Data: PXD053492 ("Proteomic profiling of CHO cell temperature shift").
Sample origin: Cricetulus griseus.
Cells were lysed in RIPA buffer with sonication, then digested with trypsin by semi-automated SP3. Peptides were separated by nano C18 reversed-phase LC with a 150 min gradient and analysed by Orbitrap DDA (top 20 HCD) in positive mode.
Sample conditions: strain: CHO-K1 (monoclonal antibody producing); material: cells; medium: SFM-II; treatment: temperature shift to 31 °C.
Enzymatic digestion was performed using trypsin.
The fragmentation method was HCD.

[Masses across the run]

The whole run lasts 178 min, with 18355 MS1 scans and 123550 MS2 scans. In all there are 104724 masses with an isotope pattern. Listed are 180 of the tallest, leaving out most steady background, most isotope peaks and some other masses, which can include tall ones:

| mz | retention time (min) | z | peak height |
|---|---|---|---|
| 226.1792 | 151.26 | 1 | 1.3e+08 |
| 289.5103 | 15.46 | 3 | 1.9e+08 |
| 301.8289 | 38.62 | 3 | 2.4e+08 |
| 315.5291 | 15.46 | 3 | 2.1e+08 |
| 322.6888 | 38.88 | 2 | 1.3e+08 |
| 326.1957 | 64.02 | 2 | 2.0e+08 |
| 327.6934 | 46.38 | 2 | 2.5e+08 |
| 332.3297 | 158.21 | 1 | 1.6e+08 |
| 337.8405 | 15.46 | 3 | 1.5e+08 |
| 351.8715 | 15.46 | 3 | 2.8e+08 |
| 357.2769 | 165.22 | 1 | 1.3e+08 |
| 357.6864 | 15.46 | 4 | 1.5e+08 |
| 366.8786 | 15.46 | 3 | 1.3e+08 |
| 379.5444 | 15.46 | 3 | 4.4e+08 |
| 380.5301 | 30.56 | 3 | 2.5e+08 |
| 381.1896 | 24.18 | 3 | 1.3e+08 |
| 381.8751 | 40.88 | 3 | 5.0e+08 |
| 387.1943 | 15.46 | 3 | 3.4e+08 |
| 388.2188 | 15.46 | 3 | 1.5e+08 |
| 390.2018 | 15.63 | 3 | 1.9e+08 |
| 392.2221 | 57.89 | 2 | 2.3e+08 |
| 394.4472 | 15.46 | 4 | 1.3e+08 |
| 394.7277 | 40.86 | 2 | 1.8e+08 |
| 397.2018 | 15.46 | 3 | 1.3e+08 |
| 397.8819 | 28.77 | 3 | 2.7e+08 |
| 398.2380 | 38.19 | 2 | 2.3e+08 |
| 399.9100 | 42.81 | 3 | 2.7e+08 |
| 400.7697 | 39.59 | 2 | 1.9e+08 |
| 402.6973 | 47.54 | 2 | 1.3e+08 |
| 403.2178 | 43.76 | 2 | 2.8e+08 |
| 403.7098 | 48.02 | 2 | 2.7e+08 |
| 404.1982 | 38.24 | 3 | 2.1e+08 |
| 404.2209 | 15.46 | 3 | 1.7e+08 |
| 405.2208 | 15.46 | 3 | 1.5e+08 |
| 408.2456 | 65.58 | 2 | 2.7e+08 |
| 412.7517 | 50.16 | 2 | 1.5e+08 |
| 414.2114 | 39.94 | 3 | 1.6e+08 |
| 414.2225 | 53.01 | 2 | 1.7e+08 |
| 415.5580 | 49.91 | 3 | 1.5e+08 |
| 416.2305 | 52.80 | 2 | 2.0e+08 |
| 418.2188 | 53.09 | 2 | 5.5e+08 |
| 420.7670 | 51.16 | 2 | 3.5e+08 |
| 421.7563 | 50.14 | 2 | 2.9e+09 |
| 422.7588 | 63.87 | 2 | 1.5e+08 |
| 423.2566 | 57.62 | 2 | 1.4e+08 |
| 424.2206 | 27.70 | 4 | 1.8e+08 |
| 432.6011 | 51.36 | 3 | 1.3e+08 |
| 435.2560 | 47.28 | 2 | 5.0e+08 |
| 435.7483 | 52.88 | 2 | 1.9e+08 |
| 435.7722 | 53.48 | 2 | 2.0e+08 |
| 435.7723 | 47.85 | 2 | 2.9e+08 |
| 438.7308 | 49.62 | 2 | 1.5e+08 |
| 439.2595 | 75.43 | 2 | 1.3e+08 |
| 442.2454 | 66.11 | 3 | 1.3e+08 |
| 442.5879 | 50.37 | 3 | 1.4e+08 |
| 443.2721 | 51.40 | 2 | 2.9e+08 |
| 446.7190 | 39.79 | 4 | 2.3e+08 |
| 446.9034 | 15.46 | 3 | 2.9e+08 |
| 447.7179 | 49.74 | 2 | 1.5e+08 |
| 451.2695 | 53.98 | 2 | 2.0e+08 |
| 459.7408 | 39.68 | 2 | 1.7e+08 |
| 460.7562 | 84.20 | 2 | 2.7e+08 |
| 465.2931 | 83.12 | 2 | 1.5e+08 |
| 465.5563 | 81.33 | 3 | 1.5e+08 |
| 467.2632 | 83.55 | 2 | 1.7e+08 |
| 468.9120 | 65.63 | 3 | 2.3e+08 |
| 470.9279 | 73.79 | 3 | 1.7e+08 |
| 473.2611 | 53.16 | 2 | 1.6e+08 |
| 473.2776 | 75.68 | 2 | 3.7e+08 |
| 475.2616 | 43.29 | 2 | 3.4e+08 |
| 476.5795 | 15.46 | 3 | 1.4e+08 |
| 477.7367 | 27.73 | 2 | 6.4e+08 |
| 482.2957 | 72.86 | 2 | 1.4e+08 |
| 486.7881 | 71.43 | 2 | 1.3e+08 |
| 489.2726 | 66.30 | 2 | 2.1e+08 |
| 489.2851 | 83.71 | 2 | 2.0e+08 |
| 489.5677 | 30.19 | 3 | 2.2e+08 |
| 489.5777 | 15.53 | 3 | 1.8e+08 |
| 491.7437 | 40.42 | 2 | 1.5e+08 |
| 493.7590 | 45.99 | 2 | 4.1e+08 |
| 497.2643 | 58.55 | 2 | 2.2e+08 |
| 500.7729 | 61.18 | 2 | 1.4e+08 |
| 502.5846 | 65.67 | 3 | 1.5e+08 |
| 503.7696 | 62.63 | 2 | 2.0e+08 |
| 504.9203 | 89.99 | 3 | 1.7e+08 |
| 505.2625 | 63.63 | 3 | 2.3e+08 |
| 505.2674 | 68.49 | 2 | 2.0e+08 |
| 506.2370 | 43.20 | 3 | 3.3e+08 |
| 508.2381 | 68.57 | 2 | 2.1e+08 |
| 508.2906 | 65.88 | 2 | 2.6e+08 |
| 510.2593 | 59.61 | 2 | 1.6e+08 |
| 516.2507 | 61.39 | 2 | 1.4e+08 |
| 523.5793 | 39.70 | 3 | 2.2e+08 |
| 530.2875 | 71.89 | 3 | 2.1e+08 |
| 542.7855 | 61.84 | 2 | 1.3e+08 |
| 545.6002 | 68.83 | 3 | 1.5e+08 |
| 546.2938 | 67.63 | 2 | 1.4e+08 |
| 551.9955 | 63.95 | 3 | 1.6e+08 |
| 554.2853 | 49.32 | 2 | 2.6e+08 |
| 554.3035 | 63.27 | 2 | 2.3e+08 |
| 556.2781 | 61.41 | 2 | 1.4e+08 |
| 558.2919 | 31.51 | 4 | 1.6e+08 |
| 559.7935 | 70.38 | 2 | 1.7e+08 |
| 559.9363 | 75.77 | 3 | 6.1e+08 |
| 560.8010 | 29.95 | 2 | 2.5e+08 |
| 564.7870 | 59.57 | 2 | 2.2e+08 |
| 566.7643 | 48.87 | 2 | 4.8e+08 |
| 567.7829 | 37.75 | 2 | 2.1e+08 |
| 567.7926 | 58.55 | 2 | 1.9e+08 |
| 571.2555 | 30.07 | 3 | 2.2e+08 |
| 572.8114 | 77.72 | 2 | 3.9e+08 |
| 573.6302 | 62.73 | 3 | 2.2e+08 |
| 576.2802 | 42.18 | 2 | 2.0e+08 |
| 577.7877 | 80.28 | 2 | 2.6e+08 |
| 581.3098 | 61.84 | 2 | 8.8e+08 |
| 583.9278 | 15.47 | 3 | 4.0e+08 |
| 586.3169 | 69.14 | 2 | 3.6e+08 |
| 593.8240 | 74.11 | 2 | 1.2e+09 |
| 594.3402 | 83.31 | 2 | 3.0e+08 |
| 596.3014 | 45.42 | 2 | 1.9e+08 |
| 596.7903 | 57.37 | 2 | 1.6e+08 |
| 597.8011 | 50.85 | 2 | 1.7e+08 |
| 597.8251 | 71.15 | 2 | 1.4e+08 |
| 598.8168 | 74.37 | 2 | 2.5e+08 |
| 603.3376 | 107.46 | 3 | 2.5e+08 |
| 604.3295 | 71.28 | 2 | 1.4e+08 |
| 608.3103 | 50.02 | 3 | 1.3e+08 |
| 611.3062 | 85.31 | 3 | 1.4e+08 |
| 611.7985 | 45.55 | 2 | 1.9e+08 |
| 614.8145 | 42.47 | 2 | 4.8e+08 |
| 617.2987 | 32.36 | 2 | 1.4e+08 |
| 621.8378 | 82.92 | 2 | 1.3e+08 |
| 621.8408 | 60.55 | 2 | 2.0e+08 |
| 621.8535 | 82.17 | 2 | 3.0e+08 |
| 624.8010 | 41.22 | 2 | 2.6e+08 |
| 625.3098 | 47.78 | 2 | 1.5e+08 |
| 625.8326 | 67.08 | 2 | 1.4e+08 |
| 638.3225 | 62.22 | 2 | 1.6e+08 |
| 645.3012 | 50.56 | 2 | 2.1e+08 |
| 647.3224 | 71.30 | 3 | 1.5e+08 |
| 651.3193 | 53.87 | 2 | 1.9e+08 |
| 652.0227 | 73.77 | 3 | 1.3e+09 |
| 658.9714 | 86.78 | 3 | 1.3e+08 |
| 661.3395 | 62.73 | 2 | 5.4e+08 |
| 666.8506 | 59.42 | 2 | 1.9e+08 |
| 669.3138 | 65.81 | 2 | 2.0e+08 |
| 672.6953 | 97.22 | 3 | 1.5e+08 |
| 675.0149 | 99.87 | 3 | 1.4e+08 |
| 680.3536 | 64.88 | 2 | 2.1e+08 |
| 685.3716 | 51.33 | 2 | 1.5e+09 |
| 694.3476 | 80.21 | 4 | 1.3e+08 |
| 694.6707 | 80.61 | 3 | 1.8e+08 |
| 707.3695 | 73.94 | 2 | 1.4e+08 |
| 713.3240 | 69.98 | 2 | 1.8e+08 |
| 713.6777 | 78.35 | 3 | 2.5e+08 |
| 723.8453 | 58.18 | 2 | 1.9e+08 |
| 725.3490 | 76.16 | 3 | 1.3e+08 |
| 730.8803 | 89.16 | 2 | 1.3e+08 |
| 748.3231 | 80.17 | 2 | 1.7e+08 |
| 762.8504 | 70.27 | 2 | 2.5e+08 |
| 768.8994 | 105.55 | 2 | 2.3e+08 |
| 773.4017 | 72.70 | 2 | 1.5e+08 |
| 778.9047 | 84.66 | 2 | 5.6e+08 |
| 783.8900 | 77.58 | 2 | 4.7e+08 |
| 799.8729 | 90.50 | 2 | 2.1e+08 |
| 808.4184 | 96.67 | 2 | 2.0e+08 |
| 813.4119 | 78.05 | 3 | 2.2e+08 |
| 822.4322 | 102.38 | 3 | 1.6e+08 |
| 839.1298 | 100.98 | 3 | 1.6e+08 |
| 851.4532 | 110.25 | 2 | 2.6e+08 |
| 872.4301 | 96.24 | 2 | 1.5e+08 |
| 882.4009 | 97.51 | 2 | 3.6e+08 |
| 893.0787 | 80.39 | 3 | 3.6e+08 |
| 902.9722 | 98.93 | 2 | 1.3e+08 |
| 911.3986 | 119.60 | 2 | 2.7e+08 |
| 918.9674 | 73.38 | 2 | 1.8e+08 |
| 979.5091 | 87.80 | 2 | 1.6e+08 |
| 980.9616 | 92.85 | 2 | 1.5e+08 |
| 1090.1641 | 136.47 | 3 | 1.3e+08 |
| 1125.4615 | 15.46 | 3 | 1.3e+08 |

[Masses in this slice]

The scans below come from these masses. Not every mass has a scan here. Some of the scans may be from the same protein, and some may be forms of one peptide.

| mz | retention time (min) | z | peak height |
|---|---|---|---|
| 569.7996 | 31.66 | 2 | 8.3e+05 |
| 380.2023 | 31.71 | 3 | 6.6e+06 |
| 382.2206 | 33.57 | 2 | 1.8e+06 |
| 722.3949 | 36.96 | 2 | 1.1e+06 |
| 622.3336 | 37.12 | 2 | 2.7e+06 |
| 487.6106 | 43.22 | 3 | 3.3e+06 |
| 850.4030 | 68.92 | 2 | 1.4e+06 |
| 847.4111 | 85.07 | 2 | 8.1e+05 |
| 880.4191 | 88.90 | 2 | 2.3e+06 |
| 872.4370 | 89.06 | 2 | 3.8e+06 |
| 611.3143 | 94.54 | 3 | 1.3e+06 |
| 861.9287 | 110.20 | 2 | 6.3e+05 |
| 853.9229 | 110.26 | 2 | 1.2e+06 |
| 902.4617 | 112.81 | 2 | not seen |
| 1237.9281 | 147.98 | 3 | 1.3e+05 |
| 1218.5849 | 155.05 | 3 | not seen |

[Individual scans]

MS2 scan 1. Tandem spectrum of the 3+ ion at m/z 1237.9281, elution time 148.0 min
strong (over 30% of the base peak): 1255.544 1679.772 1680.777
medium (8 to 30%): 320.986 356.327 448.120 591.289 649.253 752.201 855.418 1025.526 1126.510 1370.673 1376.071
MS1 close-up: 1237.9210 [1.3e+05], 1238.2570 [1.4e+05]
Best candidate: DVAQEALGAAVIGIDEGQFFPDIVEFC[+57.0215]EVMANAGK isolated at M+1 (uncertain, 60%)
Protein: Thymidine kinase, cytosolic (TK1, P09768), if the peptide is right
Peak identities: y15 isotope = 1680.777; y15 = 1679.772; y11 = 1255.544; b11 = 1025.526; y10 = 1126.510; y6 = 591.289; b9 = 855.418

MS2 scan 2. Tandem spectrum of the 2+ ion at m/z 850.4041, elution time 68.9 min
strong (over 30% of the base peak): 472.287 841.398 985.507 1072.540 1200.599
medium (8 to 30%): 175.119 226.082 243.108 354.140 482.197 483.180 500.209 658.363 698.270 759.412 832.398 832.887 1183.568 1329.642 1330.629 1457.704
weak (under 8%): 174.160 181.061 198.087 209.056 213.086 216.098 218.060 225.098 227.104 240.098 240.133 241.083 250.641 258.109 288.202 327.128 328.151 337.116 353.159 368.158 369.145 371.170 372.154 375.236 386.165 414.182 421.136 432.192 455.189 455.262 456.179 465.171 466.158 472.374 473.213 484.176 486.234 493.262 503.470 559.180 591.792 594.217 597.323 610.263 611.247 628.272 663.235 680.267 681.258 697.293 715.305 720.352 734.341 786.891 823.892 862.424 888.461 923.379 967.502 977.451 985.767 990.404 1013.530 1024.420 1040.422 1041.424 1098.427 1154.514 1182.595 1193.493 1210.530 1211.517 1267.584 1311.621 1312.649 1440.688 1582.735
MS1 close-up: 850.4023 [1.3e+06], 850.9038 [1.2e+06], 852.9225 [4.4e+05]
Best candidate: QNQEQSPETWPSLR (secure, 99%)
Protein: Gag polyprotein (gag, A0A7T1TE35)
Peak identities: y8 = 985.507; y4 = 472.287; precursor-H2O^2+ = 841.398; y9 = 1072.540; y10 = 1200.599; b3-NH3 = 354.140; y11 = 1329.642; y5 = 658.363; b4-NH3 = 483.180; b2 = 243.108; b6-NH3 = 698.270; b2-NH3 = 226.082; y6 = 759.412; y12 = 1457.704; y1 = 175.119; b4-H2O = 482.197; b4 = 500.209; y10-NH3 = 1183.568; b3 = 371.170; int(QE) = 258.109; b2-H2O = 225.098; b5-H2O = 610.263; y7 = 888.461; y12-H2O^2+ = 720.352; b3-H2O = 353.159; b5-NH3 = 611.247; y12-NH3 = 1440.688; y8^2+ = 493.262; int(QS-H2O) = 198.087; b6-H2O = 697.293; y3 = 375.236; y11-H2O = 1311.621; int(QEQ) = 386.165; int(QE-H2O) = 240.098; b6 = 715.305; int(PET) = 328.151; y10-H2O^2+ = 591.792; y4-NH3 = 455.262; y8-H2O = 967.502; b5 = 628.272; y2 = 288.202; int(PE) = 227.104; int(QS) = 216.098; int(QEQ-H2O) = 368.158; y10-H2O = 1182.595; b9-H2O = 1024.420; int(NQE) = 372.154; b8-H2O = 923.379

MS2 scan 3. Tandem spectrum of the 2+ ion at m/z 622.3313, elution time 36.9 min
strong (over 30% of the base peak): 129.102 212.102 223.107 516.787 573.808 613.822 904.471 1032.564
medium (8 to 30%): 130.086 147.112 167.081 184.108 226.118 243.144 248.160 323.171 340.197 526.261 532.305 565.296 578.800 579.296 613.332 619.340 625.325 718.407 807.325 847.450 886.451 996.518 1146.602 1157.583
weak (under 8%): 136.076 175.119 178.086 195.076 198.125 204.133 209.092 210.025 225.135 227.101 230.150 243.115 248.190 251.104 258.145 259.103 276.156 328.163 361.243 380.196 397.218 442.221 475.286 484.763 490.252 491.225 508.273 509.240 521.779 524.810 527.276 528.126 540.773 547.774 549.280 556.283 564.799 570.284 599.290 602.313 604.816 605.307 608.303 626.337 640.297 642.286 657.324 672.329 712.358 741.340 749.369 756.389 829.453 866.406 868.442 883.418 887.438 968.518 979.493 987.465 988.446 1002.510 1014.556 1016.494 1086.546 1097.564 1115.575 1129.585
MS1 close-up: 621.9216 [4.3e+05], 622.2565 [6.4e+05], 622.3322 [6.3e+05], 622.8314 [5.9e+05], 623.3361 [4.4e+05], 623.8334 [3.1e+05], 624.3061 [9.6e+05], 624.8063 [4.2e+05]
Best candidate: PNKGEVSGNLTK (secure, 99%)
Protein: Gag polyprotein (gag, A0A7T1TE35)
Peak identities: y9 = 904.471; y1-H2O = 129.102; b2 = 212.102; precursor-NH3^2+ = 613.822; y11^2+ = 573.808; y10^2+ = 516.787; y10 = 1032.564; y6 = 619.340; y7 = 718.407; y2 = 248.160; y1 = 147.112; b3 = 340.197; precursor-H2O^2+ = 613.332; y8 = 847.450; int(NK) = 243.144; a2 = 184.108; y1-NH3 = 130.086; y11 = 1146.602; b3-NH3 = 323.171; b6 = 625.325; y11-NH3^2+ = 565.296; b5 = 526.261; y5 = 532.305; b9 = 883.418; y3 = 361.243; b4 = 397.218; b11 = 1097.564; b2-NH3 = 195.076; y9-NH3 = 887.438; y2-H2O = 230.150; y10-H2O = 1014.556; y11-NH3 = 1129.585; b11-NH3^2+ = 540.773; b11^2+ = 549.280; y10-NH3^2+ = 508.273; y4 = 475.286; b6-NH3 = 608.303; y6-NH3 = 602.313; y11-H2O^2+ = 564.799; b4-NH3 = 380.196; b7 = 712.358; int(SGN) = 259.103

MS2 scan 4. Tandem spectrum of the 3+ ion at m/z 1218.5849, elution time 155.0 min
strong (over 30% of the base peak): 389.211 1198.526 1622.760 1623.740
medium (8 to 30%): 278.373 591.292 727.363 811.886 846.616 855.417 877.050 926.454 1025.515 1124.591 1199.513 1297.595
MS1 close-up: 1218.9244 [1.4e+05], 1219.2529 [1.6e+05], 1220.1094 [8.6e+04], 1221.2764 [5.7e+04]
Best candidate: DVAQEALGAAVIGIDEGQFFPDIVEFCEVMANAGK (probable, 90%)
Protein: Thymidine kinase, cytosolic (TK1, P09768)
Peak identities: y15 = 1622.760; y11 = 1198.526; y4 = 389.211; b10 = 926.454; y15^2+ = 811.886; y12 = 1297.595; b9 = 855.417; b7 = 727.363; y6 = 591.292; b11 = 1025.515

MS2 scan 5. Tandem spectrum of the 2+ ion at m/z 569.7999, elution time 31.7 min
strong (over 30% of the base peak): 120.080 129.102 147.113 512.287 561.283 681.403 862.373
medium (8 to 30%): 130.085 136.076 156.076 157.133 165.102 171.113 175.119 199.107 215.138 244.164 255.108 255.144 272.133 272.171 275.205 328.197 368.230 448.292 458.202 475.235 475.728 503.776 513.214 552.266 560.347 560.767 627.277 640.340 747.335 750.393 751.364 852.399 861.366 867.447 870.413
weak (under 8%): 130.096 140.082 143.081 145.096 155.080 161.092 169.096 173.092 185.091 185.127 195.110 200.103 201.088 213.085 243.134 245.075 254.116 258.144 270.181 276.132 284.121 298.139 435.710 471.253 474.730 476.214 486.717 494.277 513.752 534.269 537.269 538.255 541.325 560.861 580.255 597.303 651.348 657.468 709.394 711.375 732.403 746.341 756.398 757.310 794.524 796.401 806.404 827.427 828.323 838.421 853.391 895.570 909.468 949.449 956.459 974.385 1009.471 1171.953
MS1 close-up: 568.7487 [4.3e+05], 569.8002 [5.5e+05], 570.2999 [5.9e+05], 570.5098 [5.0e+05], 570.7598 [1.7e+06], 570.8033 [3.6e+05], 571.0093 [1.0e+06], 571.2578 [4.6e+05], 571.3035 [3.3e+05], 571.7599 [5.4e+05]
Best candidate: DRGEPLQAPR (probable, 95%)
Protein: Gag polyprotein (gag, A0A7T1TE35)
Peak identities: y9^2+ = 512.287; precursor-NH3^2+ = 561.283; y6 = 681.403; y1 = 175.119; b8 = 867.447; y2-NH3 = 255.144; b2-NH3 = 255.108; b4 = 458.202; b2 = 272.133; y2 = 272.171; y9-NH3^2+ = 503.776; b7 = 796.401

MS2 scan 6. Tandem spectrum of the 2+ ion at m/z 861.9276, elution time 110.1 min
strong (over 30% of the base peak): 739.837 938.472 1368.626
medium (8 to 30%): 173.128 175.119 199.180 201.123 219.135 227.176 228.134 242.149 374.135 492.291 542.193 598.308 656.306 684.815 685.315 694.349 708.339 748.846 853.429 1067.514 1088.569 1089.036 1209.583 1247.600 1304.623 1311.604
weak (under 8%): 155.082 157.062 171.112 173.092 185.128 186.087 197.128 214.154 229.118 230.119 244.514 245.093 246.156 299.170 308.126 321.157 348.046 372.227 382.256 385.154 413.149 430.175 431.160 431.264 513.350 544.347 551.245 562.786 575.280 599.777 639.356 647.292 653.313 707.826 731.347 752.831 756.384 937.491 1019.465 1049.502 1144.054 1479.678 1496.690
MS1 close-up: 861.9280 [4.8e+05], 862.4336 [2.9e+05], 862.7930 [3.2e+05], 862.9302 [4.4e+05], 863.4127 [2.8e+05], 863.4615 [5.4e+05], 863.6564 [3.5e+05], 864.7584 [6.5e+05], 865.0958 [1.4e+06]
Best candidate: ILQGPM[+15.9949]EPFSDFVAR (probable, 85%); alternatively IIQGPM[+15.9949]EPFSDFVAR (outside chance, 15%)
Protein: Gag polyprotein (gag, A0A7T1TE35)
Peak identities, assuming the first: y8 = 938.472; y12 = 1368.626; y13-H2O^2+ = 739.837; a2 = 199.180; y12-CH4SO = 1304.623; y11^2+ = 656.306; y9 = 1067.514; y13^2+ = 748.846; y11 = 1311.604; y1 = 175.119; b2 = 227.176; y6 = 694.349; y4 = 492.291; y12^2+ isotope = 685.315; int(LQ) = 242.149; y12^2+ = 684.815; int(PM[+15.9949]E) = 374.135; y11-CH4SO = 1247.600; int(LQG) = 299.170; y2 = 246.156; int(GPM[+15.9949]E) = 431.160; y13 = 1496.690; int(PM[+15.9949]) = 245.093; int(LQ-CO) = 214.154; y9-H2O = 1049.502; int(GP) = 155.082; int(QG) = 186.087; int(QGPM[+15.9949]) = 430.175; int(VA) = 171.112

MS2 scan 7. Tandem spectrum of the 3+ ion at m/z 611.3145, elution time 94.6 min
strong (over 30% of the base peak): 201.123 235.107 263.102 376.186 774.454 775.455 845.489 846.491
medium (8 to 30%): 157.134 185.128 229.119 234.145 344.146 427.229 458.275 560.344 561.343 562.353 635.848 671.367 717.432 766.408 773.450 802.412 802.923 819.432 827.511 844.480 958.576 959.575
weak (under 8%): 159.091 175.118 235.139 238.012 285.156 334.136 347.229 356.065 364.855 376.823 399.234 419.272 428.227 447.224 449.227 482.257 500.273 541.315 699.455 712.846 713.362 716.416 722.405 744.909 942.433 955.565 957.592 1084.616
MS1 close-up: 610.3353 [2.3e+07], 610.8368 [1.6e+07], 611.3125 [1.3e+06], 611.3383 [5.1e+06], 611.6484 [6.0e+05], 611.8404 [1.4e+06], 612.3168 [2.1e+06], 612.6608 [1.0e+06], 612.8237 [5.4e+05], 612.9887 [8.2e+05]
Best candidate: DLDFAWEQGALKPSVR (secure, 99%)
Protein: Gag polyprotein (gag, A0A7T1TE35)
Peak identities: a2 = 201.123; y12^2+ = 671.367; b2 = 229.119; y11^2+ = 635.848; y8 = 827.511; y14^2+ = 802.412; y4 = 458.275; b3 = 344.146; y9 = 955.565; imm(W) = 159.091; y1 = 175.118; y13^2+ = 744.909; y10 = 1084.616; y6 = 699.455

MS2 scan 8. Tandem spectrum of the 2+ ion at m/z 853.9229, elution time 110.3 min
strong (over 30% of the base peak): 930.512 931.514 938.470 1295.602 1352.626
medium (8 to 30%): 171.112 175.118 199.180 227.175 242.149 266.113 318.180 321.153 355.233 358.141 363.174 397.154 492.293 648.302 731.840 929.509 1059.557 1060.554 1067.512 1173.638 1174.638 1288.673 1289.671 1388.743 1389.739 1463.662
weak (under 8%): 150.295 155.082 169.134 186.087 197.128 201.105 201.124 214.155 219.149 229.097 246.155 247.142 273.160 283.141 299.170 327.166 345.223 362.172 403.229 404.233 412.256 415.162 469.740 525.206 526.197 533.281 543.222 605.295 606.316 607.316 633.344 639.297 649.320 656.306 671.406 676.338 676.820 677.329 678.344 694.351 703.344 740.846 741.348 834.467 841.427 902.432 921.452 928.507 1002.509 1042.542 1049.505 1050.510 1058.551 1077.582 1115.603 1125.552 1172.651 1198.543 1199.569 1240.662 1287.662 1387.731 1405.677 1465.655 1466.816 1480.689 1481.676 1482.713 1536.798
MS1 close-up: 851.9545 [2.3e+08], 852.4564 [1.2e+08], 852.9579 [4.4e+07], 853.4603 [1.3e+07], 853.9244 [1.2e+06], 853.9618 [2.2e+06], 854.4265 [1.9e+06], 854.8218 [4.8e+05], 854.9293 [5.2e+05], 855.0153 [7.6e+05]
Relative to scan 6, the neutral mass is about 16.01 Da lighter. Shared peaks include scan 6's b2, y1, y2, y4, y6, y8 and y9. Moved by the same mass, divided by the ion's charge: scan 6's y11 to 1295.602, y11^2+ to 648.302, y12 to 1352.626, y12^2+ to 676.820, y13 to 1480.689.
Best candidate: ILQGPMEPFSDFVAR (favoured, 75%); alternatively IIQGPMEPFSDFVAR (outside chance, 15%)
Protein: Gag polyprotein (gag, A0A7T1TE35)
Peak identities, assuming the first: y8 = 938.470; y12 = 1352.626; y11 = 1295.602; a2 = 199.180; y13-H2O^2+ = 731.840; y9 = 1067.512; int(FVA) = 318.180; b2 = 227.175; int(LQ) = 242.149; int(VA) = 171.112; y4 = 492.293; int(PME) = 358.141; y13-NH3 = 1463.662; y11^2+ = 648.302; b3 = 355.233; y1 = 175.118; int(QG) = 186.087; y6 = 694.351; int(FV-CO) = 219.149; y6-NH3 = 677.329; y13 = 1480.689; int(DFV) = 362.172; y10 = 1198.543; y2 = 246.155; int(LQG) = 299.170; int(GPME) = 415.162; b4 = 412.256; y13^2+ isotope = 741.348; int(FV) = 247.142; y12^2+ = 676.820; y5 = 607.316; int(LQ-CO) = 214.155; y8^2+ = 469.740; y7 = 841.427; y13^2+ = 740.846; int(GP) = 155.082; y6-H2O = 676.338; y9-H2O isotope = 1050.510; int(QGP) = 283.141; y9-H2O = 1049.505; y8-NH3 = 921.452; y11-H2O^2+ = 639.297; y3 = 345.223

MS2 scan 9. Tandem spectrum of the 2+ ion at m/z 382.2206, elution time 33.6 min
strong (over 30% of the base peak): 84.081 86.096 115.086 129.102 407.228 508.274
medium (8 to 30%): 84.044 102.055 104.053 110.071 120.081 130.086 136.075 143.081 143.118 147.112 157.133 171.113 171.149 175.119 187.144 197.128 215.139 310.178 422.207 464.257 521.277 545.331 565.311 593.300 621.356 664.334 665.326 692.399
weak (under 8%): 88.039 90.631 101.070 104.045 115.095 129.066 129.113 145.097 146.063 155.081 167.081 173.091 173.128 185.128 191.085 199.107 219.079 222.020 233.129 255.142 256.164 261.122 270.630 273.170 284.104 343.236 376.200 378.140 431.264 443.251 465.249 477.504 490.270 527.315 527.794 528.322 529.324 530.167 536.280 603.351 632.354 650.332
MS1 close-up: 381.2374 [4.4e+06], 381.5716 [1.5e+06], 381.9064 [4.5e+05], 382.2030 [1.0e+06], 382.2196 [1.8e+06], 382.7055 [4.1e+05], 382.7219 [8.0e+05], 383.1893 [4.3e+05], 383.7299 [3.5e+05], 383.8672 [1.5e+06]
Best candidate: AAITPYK (secure, 99%)
Protein: Gag polyprotein (gag, A0A7T1TE35)
Peak identities: imm(L/I) = 86.096; y3 = 407.228; a2 = 115.086; y1-H2O = 129.102; y4 = 508.274; imm(K-NH3) = 84.081; b2 = 143.081; y1 = 147.112; y5 = 621.356; y6 = 692.399; imm(Y) = 136.075; int(IT-H2O) = 197.128; int(TP-CO) = 171.113; int(IT) = 215.139; y1-NH3 = 130.086; int(IT-CO) = 187.144; y2 = 310.178; int(AI-CO) = 157.133; int(PY-CO) = 233.129; y4-H2O = 490.270; int(TP) = 199.107; y5-H2O = 603.351; int(AI) = 185.128; int(PY) = 261.122; b3 = 256.164

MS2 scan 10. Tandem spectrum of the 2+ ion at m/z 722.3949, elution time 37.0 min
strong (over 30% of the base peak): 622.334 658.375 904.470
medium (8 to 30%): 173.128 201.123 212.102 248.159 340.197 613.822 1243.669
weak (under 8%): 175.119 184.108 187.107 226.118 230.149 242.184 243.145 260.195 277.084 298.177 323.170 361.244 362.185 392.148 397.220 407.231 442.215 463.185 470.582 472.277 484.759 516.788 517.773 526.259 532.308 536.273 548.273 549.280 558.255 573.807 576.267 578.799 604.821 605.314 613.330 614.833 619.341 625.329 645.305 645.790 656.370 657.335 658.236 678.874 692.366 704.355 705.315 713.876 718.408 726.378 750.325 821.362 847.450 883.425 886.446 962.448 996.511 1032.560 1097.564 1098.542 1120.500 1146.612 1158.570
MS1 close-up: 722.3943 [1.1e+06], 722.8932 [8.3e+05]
Compared with scan 3, the neutral mass is about 200.13 Da heavier. The peaks in common include that scan's y6, y7, y8, y9, y10, y10^2+, y11 and y11^2+. Shifted by that mass: that scan's b5 to 726.378 (b7 here).
Best candidate: SLPNKGEVSGNLTK (secure, 98%)
Protein: Gag polyprotein (gag, A0A7T1TE35)
Peak identities: y12^2+ = 622.334; y9 = 904.470; a2 = 173.128; y12-NH3^2+ = 613.822; int(PN) = 212.102; int(PNK) = 340.197; y12 = 1243.669; y2 = 248.159; b2 = 201.123; y10 = 1032.560; y6 = 619.341; y11^2+ = 573.807; y10^2+ = 516.788; y11 = 1146.612; y7 = 718.408; y12-H2O^2+ = 613.330; precursor-NH3^2+ = 713.876; int(PNKGEV) = 625.329; y8 = 847.450; y13^2+ = 678.874; y5 = 532.308; int(NK) = 243.145; int(PNKGE) = 526.259; b7 = 726.378; y2-H2O = 230.149; int(PNKG) = 397.220; int(PN-CO) = 184.108; int(VS) = 187.107; y3 = 361.244; b3 = 298.177

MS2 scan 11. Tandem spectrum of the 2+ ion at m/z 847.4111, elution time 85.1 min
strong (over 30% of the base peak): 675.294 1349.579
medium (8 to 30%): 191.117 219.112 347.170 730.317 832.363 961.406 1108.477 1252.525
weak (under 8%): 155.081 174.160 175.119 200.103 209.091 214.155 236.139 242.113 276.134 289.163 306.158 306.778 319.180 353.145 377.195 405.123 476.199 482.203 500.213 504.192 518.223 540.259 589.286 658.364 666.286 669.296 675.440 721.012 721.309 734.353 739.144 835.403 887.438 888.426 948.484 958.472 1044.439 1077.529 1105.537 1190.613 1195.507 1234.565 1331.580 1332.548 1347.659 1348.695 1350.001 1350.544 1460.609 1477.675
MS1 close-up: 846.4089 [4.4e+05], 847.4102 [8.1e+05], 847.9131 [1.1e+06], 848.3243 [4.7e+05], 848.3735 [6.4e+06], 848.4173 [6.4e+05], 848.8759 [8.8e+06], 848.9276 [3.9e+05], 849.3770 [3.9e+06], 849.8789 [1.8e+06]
Best candidate: AFQIEFANDQGAINR (secure, 99%)
Protein: Gag polyprotein (gag, A0A7T1TE35)
Peak identities: b2 = 219.112; b3 = 347.170; a2 = 191.117; y11 = 1234.565; y10 = 1105.537; y9 = 958.472; y1 = 175.119; y12 = 1347.659; y8 = 887.438; y6 = 658.364; b5 = 589.286; a3 = 319.180; y2 = 289.163
Further peaks fit a co-eluting peptide: FAQPGSFEYEYAMR, charge 2, m/z 848.37; its peaks: y2 = 306.158; y3 = 377.195; y4 = 540.259; y6 = 832.363; y7 = 961.406; y8 = 1108.477; y9 = 1195.507; y10 = 1252.525; y11 = 1349.579

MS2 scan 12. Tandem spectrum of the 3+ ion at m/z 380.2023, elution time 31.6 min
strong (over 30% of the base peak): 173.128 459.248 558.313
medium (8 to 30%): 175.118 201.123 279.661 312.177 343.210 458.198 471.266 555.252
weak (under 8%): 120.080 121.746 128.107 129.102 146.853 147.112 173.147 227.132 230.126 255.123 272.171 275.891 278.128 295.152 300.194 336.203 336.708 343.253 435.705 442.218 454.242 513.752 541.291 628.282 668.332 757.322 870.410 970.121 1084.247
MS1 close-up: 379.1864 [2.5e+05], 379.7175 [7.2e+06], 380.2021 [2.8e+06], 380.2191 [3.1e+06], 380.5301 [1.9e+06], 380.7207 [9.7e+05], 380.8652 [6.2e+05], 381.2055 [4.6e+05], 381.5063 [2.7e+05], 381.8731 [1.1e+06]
The same neutral mass as scan 5, in a different charge state and at about the same time. Recurring here: scan 5's b4, y1 and y2.
Best candidate: DRGEPLQAPR (secure, 99%)
Protein: Gag polyprotein (gag, A0A7T1TE35)
Peak identities: b4 = 458.198; y4 = 471.266; y1 = 175.118; b5 = 555.252; y3 = 343.210; y4-NH3 = 454.242; b6 = 668.332; y2 = 272.171; b5^2+ = 278.128

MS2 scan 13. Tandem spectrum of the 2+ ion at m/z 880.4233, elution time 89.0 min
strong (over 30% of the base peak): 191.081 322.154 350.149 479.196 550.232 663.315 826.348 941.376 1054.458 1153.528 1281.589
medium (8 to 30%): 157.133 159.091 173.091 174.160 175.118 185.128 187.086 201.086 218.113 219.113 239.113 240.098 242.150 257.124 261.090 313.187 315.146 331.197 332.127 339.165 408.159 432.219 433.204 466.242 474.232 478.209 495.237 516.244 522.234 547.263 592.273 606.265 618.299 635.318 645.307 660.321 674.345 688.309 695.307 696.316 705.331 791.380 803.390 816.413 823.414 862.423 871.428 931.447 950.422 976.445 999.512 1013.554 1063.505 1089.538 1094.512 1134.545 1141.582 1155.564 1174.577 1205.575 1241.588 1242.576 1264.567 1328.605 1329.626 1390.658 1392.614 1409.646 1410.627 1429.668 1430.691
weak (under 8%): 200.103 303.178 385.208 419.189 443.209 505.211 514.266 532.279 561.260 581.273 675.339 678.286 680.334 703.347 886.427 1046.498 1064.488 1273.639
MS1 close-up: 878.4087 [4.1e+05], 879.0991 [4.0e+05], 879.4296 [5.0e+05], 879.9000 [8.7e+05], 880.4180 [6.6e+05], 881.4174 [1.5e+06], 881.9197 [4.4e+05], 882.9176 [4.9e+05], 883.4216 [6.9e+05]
Best candidate: AIANGQAALEM[+15.9949]LQEER (probable, 90%)
Protein: Gag polyprotein (gag, A0A7T1TE35)
Peak identities: y10 = 1205.575; y9 = 1134.545; y1 = 175.118; y8 = 1063.505; y7 = 950.422; a2 = 157.133; b2 = 185.128; y5 = 674.345; y10-CH4SO = 1141.582; y8-CH4SO = 999.512; y12 = 1390.658; y3 = 433.204; precursor-H2O^2+ = 871.428; y7-CH4SO = 886.427; y4 = 561.260; b8-NH3 = 680.334
Further peaks fit a co-eluting peptide: YWQQVIDMNDYQR, charge 2, m/z 879.89; its peaks: y2 = 303.178; b2 = 350.149; y3 = 466.242; b3 = 478.209; b4 = 606.265; y5 = 695.307; b5 = 705.331; y6 = 826.348; y7 = 941.376; y8 = 1054.458; b8 = 1064.488; y9 = 1153.528; y10 = 1281.589; y11 = 1409.646

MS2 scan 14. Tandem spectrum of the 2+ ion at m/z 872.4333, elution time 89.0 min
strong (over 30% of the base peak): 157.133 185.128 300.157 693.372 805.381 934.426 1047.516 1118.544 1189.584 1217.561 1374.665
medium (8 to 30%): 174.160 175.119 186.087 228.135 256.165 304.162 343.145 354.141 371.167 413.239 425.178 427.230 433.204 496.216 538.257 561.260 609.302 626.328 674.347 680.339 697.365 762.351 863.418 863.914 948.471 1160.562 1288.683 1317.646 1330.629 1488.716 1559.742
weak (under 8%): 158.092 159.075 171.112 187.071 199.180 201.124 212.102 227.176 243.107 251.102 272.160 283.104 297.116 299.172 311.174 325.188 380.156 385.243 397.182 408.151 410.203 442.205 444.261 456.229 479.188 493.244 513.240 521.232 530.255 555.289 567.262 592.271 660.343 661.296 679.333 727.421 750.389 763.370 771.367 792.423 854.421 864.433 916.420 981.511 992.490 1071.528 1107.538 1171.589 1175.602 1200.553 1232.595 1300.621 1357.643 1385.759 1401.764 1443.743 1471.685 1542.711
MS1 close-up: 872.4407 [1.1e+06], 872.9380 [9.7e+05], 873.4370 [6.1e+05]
Relative to scan 13, the neutral mass is about 15.98 Da lighter. The peaks in common include scan 13's b2, y1, y3, y4 and y5. Moved by the same mass: scan 13's y7 to 934.426, y8 to 1047.516, y9 to 1118.544, y10 to 1189.584, y12 to 1374.665.
Best candidate: AIANGQAALEMLQEER (secure, 99%)
Protein: Gag polyprotein (gag, A0A7T1TE35)
Peak identities: y9 = 1118.544; y10 = 1189.584; y8 = 1047.516; y7 = 934.426; a2 = 157.133; y12 = 1374.665; y6 = 805.381; b2 = 185.128; y4 = 561.260; y5 = 674.347; y1 = 175.119; y11 = 1317.646; y13 = 1488.716; y14 = 1559.742; b3 = 256.165; b6-NH3 = 538.257; b7-NH3 = 609.302; y3 = 433.204; int(AN) = 186.087; y2 = 304.162; precursor-NH3^2+ = 863.914; int(ANGQ) = 371.167; b8-NH3 = 680.339; b5 = 427.230; b8 = 697.365; b7 = 626.328; int(ANG) = 243.107; b5-NH3 = 410.203; y14-NH3 = 1542.711; int(IAN) = 299.172; y10-H2O = 1171.589; y12-NH3 = 1357.643; b6 = 555.289; y12-NH3^2+ = 679.333; y1-NH3 = 158.092; y7-H2O = 916.420; b9-H2O = 792.423; y14-H2O^2+ = 771.367; y13-NH3 = 1471.685; y11-NH3 = 1300.621

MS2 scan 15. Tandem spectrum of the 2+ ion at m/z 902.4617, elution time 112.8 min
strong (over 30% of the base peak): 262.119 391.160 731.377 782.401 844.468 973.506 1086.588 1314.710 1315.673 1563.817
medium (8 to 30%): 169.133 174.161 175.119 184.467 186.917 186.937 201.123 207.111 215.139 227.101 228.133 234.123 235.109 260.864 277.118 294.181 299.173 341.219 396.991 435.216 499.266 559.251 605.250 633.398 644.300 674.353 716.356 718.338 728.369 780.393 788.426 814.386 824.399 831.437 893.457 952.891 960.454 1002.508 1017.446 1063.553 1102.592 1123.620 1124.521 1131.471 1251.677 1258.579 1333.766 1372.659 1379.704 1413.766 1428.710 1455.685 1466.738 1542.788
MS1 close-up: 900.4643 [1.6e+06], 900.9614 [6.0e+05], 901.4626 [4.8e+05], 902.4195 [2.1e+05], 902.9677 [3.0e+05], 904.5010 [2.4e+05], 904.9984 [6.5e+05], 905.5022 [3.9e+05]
Best candidate: NFEVDLLEIGGSQNLR (secure, 99%)
Protein: ADP-ribosylation factor-like protein 10 isoform X2 (Arl10, A0A3L7HUW1)
Peak identities: y7 = 731.377; y10 = 1086.588; y9 = 973.506; y12 = 1314.710; y8 = 844.468; b2 = 262.119; b3 = 391.160; y13 = 1413.766; int(NL) = 228.133; y1 = 175.119; b5 = 605.250; y14 = 1542.788; precursor-H2O^2+ = 893.457; a2 = 234.123; b6 = 718.338; y6 = 674.353; b8 = 960.454; b7 = 831.437; b7-NH3 = 814.386; int(FE) = 277.118

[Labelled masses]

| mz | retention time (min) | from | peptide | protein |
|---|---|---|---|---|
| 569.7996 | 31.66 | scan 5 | DRGEPLQAPR | gag |
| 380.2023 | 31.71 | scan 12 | DRGEPLQAPR | gag |
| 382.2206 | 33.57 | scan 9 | AAITPYK | gag |
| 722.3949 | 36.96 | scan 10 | SLPNKGEVSGNLTK | gag |
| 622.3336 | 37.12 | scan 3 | PNKGEVSGNLTK | gag |
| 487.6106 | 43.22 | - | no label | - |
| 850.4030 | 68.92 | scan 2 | QNQEQSPETWPSLR | gag |
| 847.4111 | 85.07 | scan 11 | AFQIEFANDQGAINR | gag |
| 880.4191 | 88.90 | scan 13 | AIANGQAALEM[+15.9949]LQEER | gag |
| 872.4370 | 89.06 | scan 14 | AIANGQAALEMLQEER | gag |
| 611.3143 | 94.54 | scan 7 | DLDFAWEQGALKPSVR | gag |
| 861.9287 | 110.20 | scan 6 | ILQGPM[+15.9949]EPFSDFVAR | gag |
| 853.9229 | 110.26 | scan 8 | ILQGPMEPFSDFVAR (I or L uncertain) | gag |
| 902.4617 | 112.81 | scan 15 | NFEVDLLEIGGSQNLR | Arl10 |
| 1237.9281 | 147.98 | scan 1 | DVAQEALGAAVIGIDEGQFFPDIVEFC[+57.0215]EVMANAGK isolated at M+1 (uncertain) | TK1, if the peptide is right |
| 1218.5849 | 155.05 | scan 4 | DVAQEALGAAVIGIDEGQFFPDIVEFCEVMANAGK | TK1 |

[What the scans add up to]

- Scans 2, 3, 5, 6, 7, 8, 9, 10, 11, 12, 13 and 14: 9 peptides of Gag polyprotein (gag, A0A7T1TE35). These scans cover residues 60-75, 94-109, 307-321, 364-392, 425-431, 559-572 and 576-585 of its 596 residues.